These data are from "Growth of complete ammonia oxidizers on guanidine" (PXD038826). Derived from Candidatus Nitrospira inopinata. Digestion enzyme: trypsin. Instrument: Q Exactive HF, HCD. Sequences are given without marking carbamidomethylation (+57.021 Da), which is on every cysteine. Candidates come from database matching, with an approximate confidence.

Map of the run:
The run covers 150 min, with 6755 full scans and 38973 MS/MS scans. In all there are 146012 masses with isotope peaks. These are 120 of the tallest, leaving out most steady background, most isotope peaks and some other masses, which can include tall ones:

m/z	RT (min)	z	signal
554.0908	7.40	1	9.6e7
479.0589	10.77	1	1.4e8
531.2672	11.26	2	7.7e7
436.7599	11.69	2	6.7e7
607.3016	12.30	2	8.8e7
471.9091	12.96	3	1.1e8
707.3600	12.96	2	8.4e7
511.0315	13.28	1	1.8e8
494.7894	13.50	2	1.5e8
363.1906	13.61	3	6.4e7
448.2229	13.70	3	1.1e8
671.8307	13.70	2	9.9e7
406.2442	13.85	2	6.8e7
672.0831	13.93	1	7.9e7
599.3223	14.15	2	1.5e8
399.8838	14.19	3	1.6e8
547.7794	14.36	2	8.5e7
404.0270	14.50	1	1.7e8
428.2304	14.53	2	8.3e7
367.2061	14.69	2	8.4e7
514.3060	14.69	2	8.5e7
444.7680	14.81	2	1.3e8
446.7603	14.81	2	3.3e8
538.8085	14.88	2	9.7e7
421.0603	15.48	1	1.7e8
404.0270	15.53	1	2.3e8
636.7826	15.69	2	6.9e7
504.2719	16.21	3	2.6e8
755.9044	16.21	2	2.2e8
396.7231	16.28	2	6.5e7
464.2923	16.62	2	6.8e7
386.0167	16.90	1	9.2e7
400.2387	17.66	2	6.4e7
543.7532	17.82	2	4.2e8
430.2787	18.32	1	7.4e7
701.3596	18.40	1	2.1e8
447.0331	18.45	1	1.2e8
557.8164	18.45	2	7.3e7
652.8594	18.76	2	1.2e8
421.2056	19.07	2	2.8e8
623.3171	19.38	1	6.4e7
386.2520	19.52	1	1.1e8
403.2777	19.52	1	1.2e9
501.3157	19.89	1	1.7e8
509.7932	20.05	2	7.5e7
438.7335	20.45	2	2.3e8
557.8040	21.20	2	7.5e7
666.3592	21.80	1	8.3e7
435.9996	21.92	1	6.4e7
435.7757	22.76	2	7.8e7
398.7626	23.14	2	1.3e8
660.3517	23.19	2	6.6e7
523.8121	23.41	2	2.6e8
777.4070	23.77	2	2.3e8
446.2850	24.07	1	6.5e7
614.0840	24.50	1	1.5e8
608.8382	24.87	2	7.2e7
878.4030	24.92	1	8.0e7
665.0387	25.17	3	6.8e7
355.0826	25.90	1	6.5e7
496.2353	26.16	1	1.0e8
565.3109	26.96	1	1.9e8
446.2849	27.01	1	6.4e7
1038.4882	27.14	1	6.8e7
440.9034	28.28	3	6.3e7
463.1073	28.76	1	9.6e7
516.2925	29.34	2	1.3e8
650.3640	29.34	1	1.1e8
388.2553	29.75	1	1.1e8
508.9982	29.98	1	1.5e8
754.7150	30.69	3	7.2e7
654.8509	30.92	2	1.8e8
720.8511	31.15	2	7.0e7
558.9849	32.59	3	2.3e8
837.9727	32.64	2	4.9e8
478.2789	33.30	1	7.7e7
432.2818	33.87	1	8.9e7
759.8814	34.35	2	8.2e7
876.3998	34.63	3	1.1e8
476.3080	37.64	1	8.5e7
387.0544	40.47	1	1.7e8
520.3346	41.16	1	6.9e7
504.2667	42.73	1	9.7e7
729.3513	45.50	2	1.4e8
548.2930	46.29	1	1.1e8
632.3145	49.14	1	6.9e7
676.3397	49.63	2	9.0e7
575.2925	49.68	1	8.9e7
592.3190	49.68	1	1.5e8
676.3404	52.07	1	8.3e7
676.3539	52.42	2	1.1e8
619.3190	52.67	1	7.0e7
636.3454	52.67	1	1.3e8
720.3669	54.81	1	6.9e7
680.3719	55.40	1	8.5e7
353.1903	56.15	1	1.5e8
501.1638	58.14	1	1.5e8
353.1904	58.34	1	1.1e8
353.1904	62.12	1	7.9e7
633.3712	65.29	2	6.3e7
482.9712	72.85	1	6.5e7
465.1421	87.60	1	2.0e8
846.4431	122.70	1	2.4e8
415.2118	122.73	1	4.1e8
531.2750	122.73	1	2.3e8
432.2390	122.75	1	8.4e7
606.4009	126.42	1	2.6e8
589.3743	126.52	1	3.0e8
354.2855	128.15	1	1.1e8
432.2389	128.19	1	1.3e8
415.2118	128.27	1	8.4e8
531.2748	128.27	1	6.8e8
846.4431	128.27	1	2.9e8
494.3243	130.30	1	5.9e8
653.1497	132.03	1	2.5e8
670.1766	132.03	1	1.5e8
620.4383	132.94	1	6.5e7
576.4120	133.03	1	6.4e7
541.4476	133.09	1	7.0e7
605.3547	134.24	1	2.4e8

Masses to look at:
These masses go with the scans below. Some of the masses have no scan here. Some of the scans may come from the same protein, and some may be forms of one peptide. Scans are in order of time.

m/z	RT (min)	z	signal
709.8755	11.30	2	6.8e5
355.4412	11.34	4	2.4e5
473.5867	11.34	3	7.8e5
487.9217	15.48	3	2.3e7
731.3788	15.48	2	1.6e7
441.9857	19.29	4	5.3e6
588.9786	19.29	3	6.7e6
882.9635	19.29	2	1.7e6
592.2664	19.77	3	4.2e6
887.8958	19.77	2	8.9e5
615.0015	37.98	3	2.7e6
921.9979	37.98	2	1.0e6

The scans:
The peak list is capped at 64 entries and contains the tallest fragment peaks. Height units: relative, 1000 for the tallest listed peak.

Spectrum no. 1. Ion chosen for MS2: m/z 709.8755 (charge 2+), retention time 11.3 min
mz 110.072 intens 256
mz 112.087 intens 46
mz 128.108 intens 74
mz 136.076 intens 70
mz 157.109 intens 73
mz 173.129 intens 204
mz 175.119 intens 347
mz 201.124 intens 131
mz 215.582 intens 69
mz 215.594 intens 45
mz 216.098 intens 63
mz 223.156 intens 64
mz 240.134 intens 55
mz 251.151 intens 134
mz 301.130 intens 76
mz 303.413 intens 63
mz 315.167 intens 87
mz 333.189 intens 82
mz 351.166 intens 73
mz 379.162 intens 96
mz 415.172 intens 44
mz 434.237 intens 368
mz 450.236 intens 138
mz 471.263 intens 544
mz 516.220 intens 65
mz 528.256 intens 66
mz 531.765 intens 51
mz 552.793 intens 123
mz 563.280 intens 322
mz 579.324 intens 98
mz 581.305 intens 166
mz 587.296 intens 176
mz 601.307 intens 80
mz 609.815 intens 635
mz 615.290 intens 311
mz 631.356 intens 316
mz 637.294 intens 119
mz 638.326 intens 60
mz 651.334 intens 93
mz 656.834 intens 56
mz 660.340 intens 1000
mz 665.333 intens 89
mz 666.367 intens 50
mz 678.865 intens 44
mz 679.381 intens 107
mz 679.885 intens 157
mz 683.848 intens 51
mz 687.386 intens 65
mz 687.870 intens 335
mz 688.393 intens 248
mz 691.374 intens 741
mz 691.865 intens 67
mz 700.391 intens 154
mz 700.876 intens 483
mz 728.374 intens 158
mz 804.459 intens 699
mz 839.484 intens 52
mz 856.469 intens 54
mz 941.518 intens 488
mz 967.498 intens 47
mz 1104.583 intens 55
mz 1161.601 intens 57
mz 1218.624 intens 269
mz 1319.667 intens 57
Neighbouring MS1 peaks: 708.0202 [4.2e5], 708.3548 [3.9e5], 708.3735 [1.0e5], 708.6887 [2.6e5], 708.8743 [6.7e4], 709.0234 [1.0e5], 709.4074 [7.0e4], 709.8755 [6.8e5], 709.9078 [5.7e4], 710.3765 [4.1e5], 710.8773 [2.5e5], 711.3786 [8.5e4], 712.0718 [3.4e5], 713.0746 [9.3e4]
Peak assignments: 175.119 y1, 333.189 y3, 434.237 y4, 563.280 y5, 691.374 y6, 804.459 y7, 941.518 y8, 471.263 y8^2+, 1104.583 y9, 552.793 y9^2+, 1161.601 y10, 581.305 y10^2+, 1218.624 y11, 609.815 y11^2+, 1319.667 y12, 660.340 y12^2+, 201.124 b2, 315.167 b4, 615.290 b6, 728.374 b7, 856.469 b8, 157.109 y1-H2O, 601.307 y11-NH3^2+, 651.334 y12-H2O^2+, 240.134 b3-H2O, 967.498 b9-H2O, 173.129 a2, 587.296 a6, 700.876 parent-H2O^2+, 216.098 int(TGG), 223.156 int(HL-CO), 251.151 int(HL), 301.130 int(YH), 379.162 int(TGGY), 415.172 int(GGYH), 110.072 immonium H, 112.087 immonium R-NH3, 136.076 immonium Y
Likeliest peptide: VTGGYHLKETGTR (confidence 0.99)
From: Putative Vitamin B12 transporter BtuB (NITINOP_2550, A0A0S4L0I7, Candidatus Nitrospira)

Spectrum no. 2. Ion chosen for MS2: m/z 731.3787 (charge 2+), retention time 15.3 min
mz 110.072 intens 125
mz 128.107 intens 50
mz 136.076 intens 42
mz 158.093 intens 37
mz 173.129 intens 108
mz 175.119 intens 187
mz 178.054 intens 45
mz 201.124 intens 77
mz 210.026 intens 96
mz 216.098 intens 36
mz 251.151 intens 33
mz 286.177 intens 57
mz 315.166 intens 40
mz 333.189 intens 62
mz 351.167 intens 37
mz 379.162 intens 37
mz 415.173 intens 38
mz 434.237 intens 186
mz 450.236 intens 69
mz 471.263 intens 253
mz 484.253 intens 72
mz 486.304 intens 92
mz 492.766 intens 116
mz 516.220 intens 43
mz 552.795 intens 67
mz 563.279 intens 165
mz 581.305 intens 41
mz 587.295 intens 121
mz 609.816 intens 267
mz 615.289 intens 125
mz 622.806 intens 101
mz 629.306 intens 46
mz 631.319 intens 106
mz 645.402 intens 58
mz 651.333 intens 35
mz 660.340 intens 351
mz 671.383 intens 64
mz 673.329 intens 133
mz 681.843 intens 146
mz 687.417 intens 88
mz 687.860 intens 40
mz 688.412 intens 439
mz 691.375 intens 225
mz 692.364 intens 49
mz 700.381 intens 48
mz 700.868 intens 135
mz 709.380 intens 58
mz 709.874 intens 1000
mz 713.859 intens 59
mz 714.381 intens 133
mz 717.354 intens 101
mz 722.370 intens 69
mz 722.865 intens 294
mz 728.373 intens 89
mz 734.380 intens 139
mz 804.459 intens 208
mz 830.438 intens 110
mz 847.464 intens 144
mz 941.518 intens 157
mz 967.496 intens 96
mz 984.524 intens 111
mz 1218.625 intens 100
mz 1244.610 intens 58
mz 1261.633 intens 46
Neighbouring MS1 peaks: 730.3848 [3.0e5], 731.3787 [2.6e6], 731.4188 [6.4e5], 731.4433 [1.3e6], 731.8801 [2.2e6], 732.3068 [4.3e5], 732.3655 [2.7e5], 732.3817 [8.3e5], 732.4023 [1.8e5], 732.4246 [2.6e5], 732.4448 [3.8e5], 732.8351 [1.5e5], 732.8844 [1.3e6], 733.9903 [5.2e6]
Relative to scan 1, the neutral mass is about 43.01 Da heavier. Shared peaks include scan 1's b2, b4, b6, b7, y1, y3, y4 and y5. Moved by the same mass, divided by the ion's charge: that scan's y6 to 734.380, y7 to 847.464, y8 to 984.524, y8^2+ to 492.766, y11 to 1261.633.
Peak assignments: 175.119 y1, 333.189 y3, 434.237 y4, 563.279 y5, 734.380 y6, 847.464 y7, 984.524 y8, 492.766 y8^2+, 1261.633 y11, 631.319 y11^2+, 681.843 y12^2+, 201.124 b2, 315.166 b4, 615.289 b6, 728.373 b7, 158.093 y1-NH3, 717.354 y6-NH3, 830.438 y7-NH3, 967.496 y8-NH3, 484.253 y8-NH3^2+, 1244.610 y11-NH3, 622.806 y11-NH3^2+, 673.329 y12-NH3^2+, 173.129 a2, 587.295 a6, 700.381 a7, 722.370 parent-H2O^2+, 722.865 parent-NH3^2+, 216.098 int(TGG), 251.151 int(HL), 379.162 int(TGGY), 415.173 int(GGYH), 110.072 immonium H, 136.076 immonium Y
Likeliest peptide: VTGGYHLK[Carbamyl]ETGTR (confidence 0.90)
From: Putative Vitamin B12 transporter BtuB (NITINOP_2550, A0A0S4L0I7, Candidatus Nitrospira)

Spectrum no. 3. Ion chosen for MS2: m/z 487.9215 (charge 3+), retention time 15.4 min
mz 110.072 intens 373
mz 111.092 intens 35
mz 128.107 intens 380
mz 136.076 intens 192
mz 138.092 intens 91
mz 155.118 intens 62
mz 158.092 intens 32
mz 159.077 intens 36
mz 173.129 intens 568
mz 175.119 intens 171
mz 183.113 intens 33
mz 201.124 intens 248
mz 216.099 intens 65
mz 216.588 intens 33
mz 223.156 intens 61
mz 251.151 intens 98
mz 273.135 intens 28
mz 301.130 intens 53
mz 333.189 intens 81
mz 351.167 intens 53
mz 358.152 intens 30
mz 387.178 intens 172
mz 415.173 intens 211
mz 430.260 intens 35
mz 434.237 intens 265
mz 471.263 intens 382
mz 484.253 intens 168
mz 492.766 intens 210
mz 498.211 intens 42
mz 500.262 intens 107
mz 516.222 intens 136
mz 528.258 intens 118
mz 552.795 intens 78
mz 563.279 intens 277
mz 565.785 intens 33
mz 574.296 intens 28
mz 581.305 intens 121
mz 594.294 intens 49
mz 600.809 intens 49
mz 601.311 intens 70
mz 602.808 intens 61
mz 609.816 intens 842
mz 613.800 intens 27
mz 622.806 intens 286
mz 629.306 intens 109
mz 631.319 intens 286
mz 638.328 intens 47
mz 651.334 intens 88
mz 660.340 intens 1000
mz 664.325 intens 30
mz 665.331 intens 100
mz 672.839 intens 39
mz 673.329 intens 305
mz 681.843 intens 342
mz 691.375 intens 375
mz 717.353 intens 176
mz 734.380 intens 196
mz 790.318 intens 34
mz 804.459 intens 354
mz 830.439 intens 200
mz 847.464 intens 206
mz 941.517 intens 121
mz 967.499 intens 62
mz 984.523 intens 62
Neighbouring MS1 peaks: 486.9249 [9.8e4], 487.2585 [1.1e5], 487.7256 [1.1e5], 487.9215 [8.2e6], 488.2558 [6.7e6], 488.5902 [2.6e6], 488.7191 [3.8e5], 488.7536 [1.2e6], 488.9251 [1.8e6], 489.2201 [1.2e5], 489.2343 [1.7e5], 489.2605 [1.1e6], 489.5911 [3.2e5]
Same neutral mass as scan 2, in a different charge state and at about the same time. Recurring here: scan 2's y4, y5, y6, y7, y8, y8^2+, y11^2+ and y12^2+.
Peak assignments: 175.119 y1, 333.189 y3, 434.237 y4, 563.279 y5, 734.380 y6, 847.464 y7, 984.523 y8, 492.766 y8^2+, 574.296 y9^2+, 602.808 y10^2+, 631.319 y11^2+, 681.843 y12^2+, 201.124 b2, 158.092 y1-NH3, 273.135 y5-H2O^2+, 717.353 y6-NH3, 830.439 y7-NH3, 967.499 y8-NH3, 484.253 y8-NH3^2+, 565.785 y9-NH3^2+, 594.294 y10-NH3^2+, 622.806 y11-NH3^2+, 672.839 y12-H2O^2+, 673.329 y12-NH3^2+, 183.113 b2-H2O, 173.129 a2, 159.077 int(TG), 216.099 int(TGG), 223.156 int(HL-CO), 251.151 int(HL), 301.130 int(YH), 358.152 int(GYH), 415.173 int(GGYH), 110.072 immonium H, 136.076 immonium Y
Likeliest peptide: VTGGYHLK[Carbamyl]ETGTR (confidence 0.75) / [Carbamyl]-VTGGYHLKETGTR (confidence 0.05)
These differ only in where the modification sits.
From: Putative Vitamin B12 transporter BtuB (NITINOP_2550, A0A0S4L0I7, Candidatus Nitrospira), if the peptide is right

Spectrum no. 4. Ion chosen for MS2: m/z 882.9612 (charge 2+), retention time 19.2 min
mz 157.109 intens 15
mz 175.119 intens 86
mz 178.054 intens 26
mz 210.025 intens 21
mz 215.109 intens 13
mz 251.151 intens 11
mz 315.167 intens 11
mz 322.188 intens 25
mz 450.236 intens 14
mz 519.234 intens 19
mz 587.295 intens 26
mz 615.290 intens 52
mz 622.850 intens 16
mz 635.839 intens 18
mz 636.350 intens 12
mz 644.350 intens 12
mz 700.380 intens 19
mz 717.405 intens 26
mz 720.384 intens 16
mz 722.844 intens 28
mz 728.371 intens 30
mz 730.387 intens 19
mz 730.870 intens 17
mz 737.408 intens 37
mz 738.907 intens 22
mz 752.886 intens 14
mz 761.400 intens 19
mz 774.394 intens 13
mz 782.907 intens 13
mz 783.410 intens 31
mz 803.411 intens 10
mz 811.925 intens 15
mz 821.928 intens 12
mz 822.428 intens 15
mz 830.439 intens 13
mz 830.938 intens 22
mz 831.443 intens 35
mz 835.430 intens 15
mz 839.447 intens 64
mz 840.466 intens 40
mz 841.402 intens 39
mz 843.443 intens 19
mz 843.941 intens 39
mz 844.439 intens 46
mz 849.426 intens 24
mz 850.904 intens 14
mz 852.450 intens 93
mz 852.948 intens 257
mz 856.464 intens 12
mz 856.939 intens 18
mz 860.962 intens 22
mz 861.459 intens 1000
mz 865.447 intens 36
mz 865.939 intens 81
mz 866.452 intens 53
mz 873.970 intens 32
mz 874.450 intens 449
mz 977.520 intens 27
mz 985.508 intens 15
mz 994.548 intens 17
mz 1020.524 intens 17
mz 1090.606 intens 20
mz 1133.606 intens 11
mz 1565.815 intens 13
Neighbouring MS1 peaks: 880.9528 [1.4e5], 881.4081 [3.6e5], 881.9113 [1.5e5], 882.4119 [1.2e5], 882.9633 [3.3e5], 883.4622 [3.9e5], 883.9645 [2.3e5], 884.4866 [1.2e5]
Relative to scan 2, this peptide measures about 303.16 Da heavier. The peaks in common include scan 2's b4, b6, b7 and y1. Shifted by that mass, divided by the ion's charge: that scan's y4 to 737.408 (y6 here), y5 to 866.452 (y7 here), y8^2+ to 644.350 (y10^2+ here), y11^2+ to 782.907 (y13^2+ here).
Peak assignments: 175.119 y1, 322.188 y2, 737.408 y6, 866.452 y7, 644.350 y10^2+, 782.907 y13^2+, 315.167 b4, 615.290 b6, 728.371 b7, 450.236 b8^2+, 157.109 y1-H2O, 720.384 y6-NH3, 849.426 y7-NH3, 1020.524 y8-NH3, 1133.606 y9-NH3, 635.839 y10-NH3^2+, 774.394 y13-NH3^2+, 587.295 a6, 700.380 a7, 874.450 parent-NH3^2+
Likeliest peptide: VTGGYHLK[Carbamyl]ETGTRFR (confidence 0.85)
From: Putative Vitamin B12 transporter BtuB (NITINOP_2550, A0A0S4L0I7, Candidatus Nitrospira)

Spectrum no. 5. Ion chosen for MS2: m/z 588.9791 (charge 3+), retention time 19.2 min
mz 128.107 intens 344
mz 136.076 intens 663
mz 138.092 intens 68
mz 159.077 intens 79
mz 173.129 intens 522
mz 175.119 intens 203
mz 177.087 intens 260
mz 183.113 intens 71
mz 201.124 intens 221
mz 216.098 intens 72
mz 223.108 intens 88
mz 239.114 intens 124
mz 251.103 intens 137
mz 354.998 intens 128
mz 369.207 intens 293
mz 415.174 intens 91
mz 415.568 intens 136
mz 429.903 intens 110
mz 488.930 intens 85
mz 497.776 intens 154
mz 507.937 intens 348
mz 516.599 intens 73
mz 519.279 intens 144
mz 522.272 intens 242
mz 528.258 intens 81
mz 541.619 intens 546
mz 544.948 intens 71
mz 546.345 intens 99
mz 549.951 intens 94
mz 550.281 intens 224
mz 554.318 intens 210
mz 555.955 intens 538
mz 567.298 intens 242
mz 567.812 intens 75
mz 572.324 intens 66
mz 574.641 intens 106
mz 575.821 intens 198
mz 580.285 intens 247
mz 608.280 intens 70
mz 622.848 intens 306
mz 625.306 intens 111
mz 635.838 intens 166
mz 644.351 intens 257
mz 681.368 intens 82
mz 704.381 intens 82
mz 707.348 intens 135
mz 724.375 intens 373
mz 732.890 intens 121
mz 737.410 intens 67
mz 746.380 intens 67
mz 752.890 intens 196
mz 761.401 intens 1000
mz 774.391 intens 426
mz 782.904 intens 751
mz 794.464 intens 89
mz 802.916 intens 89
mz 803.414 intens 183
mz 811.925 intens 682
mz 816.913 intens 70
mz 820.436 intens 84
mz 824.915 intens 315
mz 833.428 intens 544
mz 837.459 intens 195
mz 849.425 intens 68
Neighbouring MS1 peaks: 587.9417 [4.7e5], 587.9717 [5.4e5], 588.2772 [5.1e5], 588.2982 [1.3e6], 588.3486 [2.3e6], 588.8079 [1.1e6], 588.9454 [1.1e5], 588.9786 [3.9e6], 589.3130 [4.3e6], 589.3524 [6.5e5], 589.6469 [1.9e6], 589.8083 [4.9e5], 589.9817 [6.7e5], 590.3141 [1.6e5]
Peak assignments: no assignments
Likeliest peptide: none found

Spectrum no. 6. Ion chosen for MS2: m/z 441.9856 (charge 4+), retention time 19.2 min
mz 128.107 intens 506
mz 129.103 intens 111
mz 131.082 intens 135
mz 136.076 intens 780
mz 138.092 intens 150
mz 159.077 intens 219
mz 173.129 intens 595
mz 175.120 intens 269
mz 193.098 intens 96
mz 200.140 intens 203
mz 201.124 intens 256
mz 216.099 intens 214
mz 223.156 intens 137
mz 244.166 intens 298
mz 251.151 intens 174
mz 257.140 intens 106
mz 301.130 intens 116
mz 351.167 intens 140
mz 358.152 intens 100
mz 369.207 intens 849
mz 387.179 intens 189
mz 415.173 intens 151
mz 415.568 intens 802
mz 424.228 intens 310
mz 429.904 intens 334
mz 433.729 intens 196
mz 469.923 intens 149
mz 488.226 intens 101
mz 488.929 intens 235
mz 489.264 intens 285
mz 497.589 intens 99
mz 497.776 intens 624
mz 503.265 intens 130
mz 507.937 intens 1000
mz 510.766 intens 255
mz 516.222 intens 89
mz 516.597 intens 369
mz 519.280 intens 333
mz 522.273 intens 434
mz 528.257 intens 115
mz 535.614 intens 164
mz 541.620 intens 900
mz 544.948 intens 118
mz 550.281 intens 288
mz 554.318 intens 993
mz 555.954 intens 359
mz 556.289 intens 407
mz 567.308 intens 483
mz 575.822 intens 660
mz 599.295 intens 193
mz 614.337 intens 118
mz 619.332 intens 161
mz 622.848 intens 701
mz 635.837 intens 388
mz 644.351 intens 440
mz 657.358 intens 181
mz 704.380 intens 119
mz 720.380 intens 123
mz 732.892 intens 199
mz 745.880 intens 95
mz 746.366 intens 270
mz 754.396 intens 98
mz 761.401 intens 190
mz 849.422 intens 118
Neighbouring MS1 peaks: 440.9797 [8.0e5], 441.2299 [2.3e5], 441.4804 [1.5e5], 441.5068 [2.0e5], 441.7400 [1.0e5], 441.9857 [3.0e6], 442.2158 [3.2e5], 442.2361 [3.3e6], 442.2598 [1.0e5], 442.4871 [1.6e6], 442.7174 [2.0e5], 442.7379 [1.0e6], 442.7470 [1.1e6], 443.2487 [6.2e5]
Peak assignments: no assignments
Likeliest peptide: unknown

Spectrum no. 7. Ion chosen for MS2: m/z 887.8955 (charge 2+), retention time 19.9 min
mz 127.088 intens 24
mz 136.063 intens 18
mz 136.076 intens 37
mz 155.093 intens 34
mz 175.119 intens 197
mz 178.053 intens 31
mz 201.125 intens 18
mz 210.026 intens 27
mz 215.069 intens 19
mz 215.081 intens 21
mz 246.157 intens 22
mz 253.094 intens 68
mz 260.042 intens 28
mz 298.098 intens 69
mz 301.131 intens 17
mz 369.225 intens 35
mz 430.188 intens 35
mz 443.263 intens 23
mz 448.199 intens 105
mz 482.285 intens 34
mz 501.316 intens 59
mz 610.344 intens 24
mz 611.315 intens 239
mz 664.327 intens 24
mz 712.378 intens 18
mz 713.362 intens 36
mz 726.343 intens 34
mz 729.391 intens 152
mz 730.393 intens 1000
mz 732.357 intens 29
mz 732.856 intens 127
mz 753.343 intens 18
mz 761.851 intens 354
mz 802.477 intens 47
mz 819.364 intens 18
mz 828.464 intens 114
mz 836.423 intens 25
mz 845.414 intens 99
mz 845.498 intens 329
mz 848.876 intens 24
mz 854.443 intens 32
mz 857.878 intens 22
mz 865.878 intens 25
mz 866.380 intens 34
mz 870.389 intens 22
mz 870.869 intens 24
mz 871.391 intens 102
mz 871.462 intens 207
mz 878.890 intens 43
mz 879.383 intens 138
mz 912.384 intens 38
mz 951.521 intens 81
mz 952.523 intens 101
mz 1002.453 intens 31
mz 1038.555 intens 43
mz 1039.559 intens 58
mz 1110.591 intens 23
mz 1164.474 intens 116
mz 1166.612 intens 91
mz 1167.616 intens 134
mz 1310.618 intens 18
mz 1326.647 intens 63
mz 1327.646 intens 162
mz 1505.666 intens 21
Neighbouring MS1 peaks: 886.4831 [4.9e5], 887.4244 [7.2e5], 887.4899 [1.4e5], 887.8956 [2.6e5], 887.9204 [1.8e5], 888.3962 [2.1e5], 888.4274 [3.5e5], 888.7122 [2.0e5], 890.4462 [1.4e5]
Peak assignments: 175.119 y1, 611.315 y5, 726.343 y6, 1002.453 y8, 761.851 y12^2+, 819.364 y13^2+, 253.094 b2, 1164.474 b9, 1505.666 y12-NH3, 753.343 y12-NH3^2+, 878.890 parent-H2O^2+, 879.383 parent-NH3^2+, 136.076 immonium Y
Likeliest peptide: HDSYNRFEDATTYR (confidence 0.90)
From: Putative Vitamin B12 transporter BtuB (NITINOP_2550, A0A0S4L0I7, Candidatus Nitrospira)

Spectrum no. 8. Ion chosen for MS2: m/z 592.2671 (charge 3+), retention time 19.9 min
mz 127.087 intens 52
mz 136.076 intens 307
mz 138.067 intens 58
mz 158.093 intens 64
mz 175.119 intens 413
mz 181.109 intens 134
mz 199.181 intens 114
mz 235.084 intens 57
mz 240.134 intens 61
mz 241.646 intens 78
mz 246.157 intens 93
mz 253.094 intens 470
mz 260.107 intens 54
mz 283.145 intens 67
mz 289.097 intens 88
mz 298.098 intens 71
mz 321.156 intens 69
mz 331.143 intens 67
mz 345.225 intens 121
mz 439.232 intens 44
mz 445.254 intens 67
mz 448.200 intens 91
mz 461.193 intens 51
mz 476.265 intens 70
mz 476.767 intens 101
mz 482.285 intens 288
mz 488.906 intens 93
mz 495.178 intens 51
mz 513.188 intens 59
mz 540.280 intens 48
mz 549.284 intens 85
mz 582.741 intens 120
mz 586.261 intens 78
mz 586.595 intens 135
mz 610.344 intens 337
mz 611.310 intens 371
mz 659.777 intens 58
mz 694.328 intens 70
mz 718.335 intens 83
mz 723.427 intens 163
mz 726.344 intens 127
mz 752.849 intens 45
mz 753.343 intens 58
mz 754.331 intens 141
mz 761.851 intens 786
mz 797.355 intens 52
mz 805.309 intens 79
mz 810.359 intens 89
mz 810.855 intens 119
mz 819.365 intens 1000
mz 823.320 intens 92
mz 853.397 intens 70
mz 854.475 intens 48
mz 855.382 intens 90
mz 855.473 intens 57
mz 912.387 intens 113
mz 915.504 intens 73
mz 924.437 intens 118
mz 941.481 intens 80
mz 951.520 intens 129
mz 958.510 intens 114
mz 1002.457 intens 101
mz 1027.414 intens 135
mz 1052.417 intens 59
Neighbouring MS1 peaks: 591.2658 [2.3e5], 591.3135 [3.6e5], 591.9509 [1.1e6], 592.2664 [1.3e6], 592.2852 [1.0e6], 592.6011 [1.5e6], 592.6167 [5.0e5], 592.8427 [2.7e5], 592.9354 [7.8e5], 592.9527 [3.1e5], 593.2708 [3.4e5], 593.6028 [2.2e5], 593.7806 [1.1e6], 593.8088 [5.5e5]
Same neutral mass as scan 7, at another charge and at about the same time. Shared peaks include scan 7's b2, y1, y5, y6, y8, y12^2+ and y13^2+.
Peak assignments: 175.119 y1, 439.232 y3, 540.280 y4, 611.310 y5, 726.344 y6, 855.382 y7, 1002.457 y8, 718.335 y11^2+, 761.851 y12^2+, 819.365 y13^2+, 253.094 b2, 582.741 b9^2+, 158.093 y1-NH3, 321.156 y2-NH3, 752.849 y12-H2O^2+, 753.343 y12-NH3^2+, 810.359 y13-H2O^2+, 810.855 y13-NH3^2+, 235.084 b2-H2O, 659.777 b11-H2O^2+, 586.261 parent-H2O^3+, 586.595 parent-NH3^3+, 136.076 immonium Y
Likeliest peptide: HDSYNRFEDATTYR (confidence 0.99)
From: Putative Vitamin B12 transporter BtuB (NITINOP_2550, A0A0S4L0I7, Candidatus Nitrospira)

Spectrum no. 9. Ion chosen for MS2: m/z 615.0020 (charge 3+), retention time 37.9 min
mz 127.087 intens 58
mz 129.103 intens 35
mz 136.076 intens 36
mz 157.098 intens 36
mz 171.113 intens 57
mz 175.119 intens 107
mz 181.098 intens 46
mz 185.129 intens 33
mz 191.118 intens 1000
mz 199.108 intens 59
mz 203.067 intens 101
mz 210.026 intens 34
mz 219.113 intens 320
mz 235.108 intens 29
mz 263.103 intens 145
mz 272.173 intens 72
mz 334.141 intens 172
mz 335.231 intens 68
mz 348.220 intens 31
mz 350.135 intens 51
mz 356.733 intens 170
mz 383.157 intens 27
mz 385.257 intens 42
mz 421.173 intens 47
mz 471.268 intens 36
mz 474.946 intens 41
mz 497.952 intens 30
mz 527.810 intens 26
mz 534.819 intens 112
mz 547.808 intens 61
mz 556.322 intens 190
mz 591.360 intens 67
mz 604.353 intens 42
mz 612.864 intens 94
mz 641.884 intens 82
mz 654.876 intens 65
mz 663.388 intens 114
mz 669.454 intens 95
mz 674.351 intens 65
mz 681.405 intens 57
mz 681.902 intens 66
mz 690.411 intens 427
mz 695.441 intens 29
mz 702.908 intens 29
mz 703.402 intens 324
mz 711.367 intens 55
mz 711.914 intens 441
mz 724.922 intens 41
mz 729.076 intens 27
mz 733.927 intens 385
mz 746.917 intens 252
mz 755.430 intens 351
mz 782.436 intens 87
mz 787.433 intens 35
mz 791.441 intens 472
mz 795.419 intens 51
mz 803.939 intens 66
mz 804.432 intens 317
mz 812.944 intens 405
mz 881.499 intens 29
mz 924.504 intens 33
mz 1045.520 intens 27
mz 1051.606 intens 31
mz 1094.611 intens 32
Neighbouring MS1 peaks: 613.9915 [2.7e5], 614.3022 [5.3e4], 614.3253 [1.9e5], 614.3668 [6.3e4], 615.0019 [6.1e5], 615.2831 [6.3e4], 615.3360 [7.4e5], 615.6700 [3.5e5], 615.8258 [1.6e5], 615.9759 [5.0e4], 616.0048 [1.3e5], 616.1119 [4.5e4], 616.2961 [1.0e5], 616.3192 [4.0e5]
Peak assignments: 175.119 y1, 272.173 y2, 385.257 y3, 356.733 y5^2+, 471.268 y8^2+, 527.810 y9^2+, 556.322 y10^2+, 612.864 y11^2+, 663.388 y12^2+, 711.914 y13^2+, 755.430 y14^2+, 812.944 y15^2+, 219.113 b2, 334.141 b3, 421.173 b4, 348.220 y5-NH3^2+, 924.504 y8-NH3, 1094.611 y10-NH3, 547.808 y10-NH3^2+, 604.353 y11-NH3^2+, 654.876 y12-NH3^2+, 702.908 y13-H2O^2+, 703.402 y13-NH3^2+, 746.917 y14-NH3^2+, 803.939 y15-H2O^2+, 804.432 y15-NH3^2+, 191.118 a2, 171.113 int(LG), 181.098 int(PT-H2O), 199.108 int(PT), 203.067 int(DS), 235.108 int(FD-CO), 263.103 int(FD), 350.135 int(FDS)
Likeliest peptide: AFDSPTLGLGGDK[Carbamyl]RLPR (confidence 0.75)
From: Putative Vitamin B12 transporter BtuB (NITINOP_2550, A0A0S4L0I7, Candidatus Nitrospira), if the peptide is right

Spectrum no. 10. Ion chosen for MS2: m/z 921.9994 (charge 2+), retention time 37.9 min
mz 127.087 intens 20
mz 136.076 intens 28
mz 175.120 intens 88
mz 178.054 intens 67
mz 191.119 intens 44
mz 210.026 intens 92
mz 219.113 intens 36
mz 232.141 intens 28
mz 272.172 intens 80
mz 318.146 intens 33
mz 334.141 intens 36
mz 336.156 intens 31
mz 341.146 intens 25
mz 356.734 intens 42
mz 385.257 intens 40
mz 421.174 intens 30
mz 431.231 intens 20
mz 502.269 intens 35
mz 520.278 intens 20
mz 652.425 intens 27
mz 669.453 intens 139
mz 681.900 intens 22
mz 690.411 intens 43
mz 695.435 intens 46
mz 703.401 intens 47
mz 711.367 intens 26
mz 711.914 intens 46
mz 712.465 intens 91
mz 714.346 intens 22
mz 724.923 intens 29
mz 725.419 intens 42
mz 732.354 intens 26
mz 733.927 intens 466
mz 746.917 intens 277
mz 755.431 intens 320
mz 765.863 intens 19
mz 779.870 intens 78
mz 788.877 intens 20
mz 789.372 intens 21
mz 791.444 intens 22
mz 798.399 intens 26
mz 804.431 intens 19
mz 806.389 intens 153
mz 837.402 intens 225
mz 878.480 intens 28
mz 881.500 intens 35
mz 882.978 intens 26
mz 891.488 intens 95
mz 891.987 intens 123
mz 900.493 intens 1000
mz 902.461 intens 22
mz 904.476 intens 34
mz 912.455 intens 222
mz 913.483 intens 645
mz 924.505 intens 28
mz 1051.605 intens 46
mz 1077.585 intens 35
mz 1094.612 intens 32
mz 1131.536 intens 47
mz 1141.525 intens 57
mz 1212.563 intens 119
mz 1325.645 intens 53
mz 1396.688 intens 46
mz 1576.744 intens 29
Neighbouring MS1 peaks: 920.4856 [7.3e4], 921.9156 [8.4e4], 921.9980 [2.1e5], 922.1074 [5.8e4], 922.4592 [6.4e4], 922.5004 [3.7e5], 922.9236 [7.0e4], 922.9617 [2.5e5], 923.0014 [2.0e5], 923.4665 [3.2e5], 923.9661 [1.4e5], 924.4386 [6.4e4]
Peak assignments: 175.120 y1, 272.172 y2, 385.257 y3, 712.465 y5, 711.914 y13^2+, 755.431 y14^2+, 219.113 b2, 334.141 b3, 421.174 b4, 732.354 b7, 902.461 b9, 1131.536 b12, 695.435 y5-NH3, 924.505 y8-NH3, 1094.612 y10-NH3, 703.401 y13-NH3^2+, 746.917 y14-NH3^2+, 804.431 y15-NH3^2+, 714.346 b7-H2O, 191.119 a2, 913.483 parent-NH3^2+
Likeliest peptide: AFDSPTLGLGGDK[Carbamyl]RLPR (confidence 0.90)
From: Putative Vitamin B12 transporter BtuB (NITINOP_2550, A0A0S4L0I7, Candidatus Nitrospira)

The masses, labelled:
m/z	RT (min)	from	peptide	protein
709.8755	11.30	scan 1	VTGGYHLKETGTR	Putative Vitamin B12 transporter BtuB (A0A0S4L0I7)
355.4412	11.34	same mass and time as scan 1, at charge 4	VTGGYHLKETGTR	Putative Vitamin B12 transporter BtuB (A0A0S4L0I7)
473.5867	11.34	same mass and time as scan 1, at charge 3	VTGGYHLKETGTR	Putative Vitamin B12 transporter BtuB (A0A0S4L0I7)
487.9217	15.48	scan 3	VTGGYHLK[Carbamyl]ETGTR (uncertain)	Putative Vitamin B12 transporter BtuB (A0A0S4L0I7), if the peptide is right
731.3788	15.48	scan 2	VTGGYHLK[Carbamyl]ETGTR	Putative Vitamin B12 transporter BtuB (A0A0S4L0I7)
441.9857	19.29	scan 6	unassigned	-
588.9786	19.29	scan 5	unassigned	-
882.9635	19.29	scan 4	VTGGYHLK[Carbamyl]ETGTRFR	Putative Vitamin B12 transporter BtuB (A0A0S4L0I7)
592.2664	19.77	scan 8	HDSYNRFEDATTYR	Putative Vitamin B12 transporter BtuB (A0A0S4L0I7)
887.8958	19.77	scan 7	HDSYNRFEDATTYR	Putative Vitamin B12 transporter BtuB (A0A0S4L0I7)
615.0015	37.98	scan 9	AFDSPTLGLGGDK[Carbamyl]RLPR (uncertain)	Putative Vitamin B12 transporter BtuB (A0A0S4L0I7), if the peptide is right
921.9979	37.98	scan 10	AFDSPTLGLGGDK[Carbamyl]RLPR	Putative Vitamin B12 transporter BtuB (A0A0S4L0I7)

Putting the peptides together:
- Scans 1, 2, 4, 7, 8 and 10: 4 peptides of Putative Vitamin B12 transporter BtuB (NITINOP_2550, A0A0S4L0I7, Candidatus Nitrospira). These scans cover residues 422-450 and 565-581 of its 680 residues. Scans 3 and 9 may belong here too.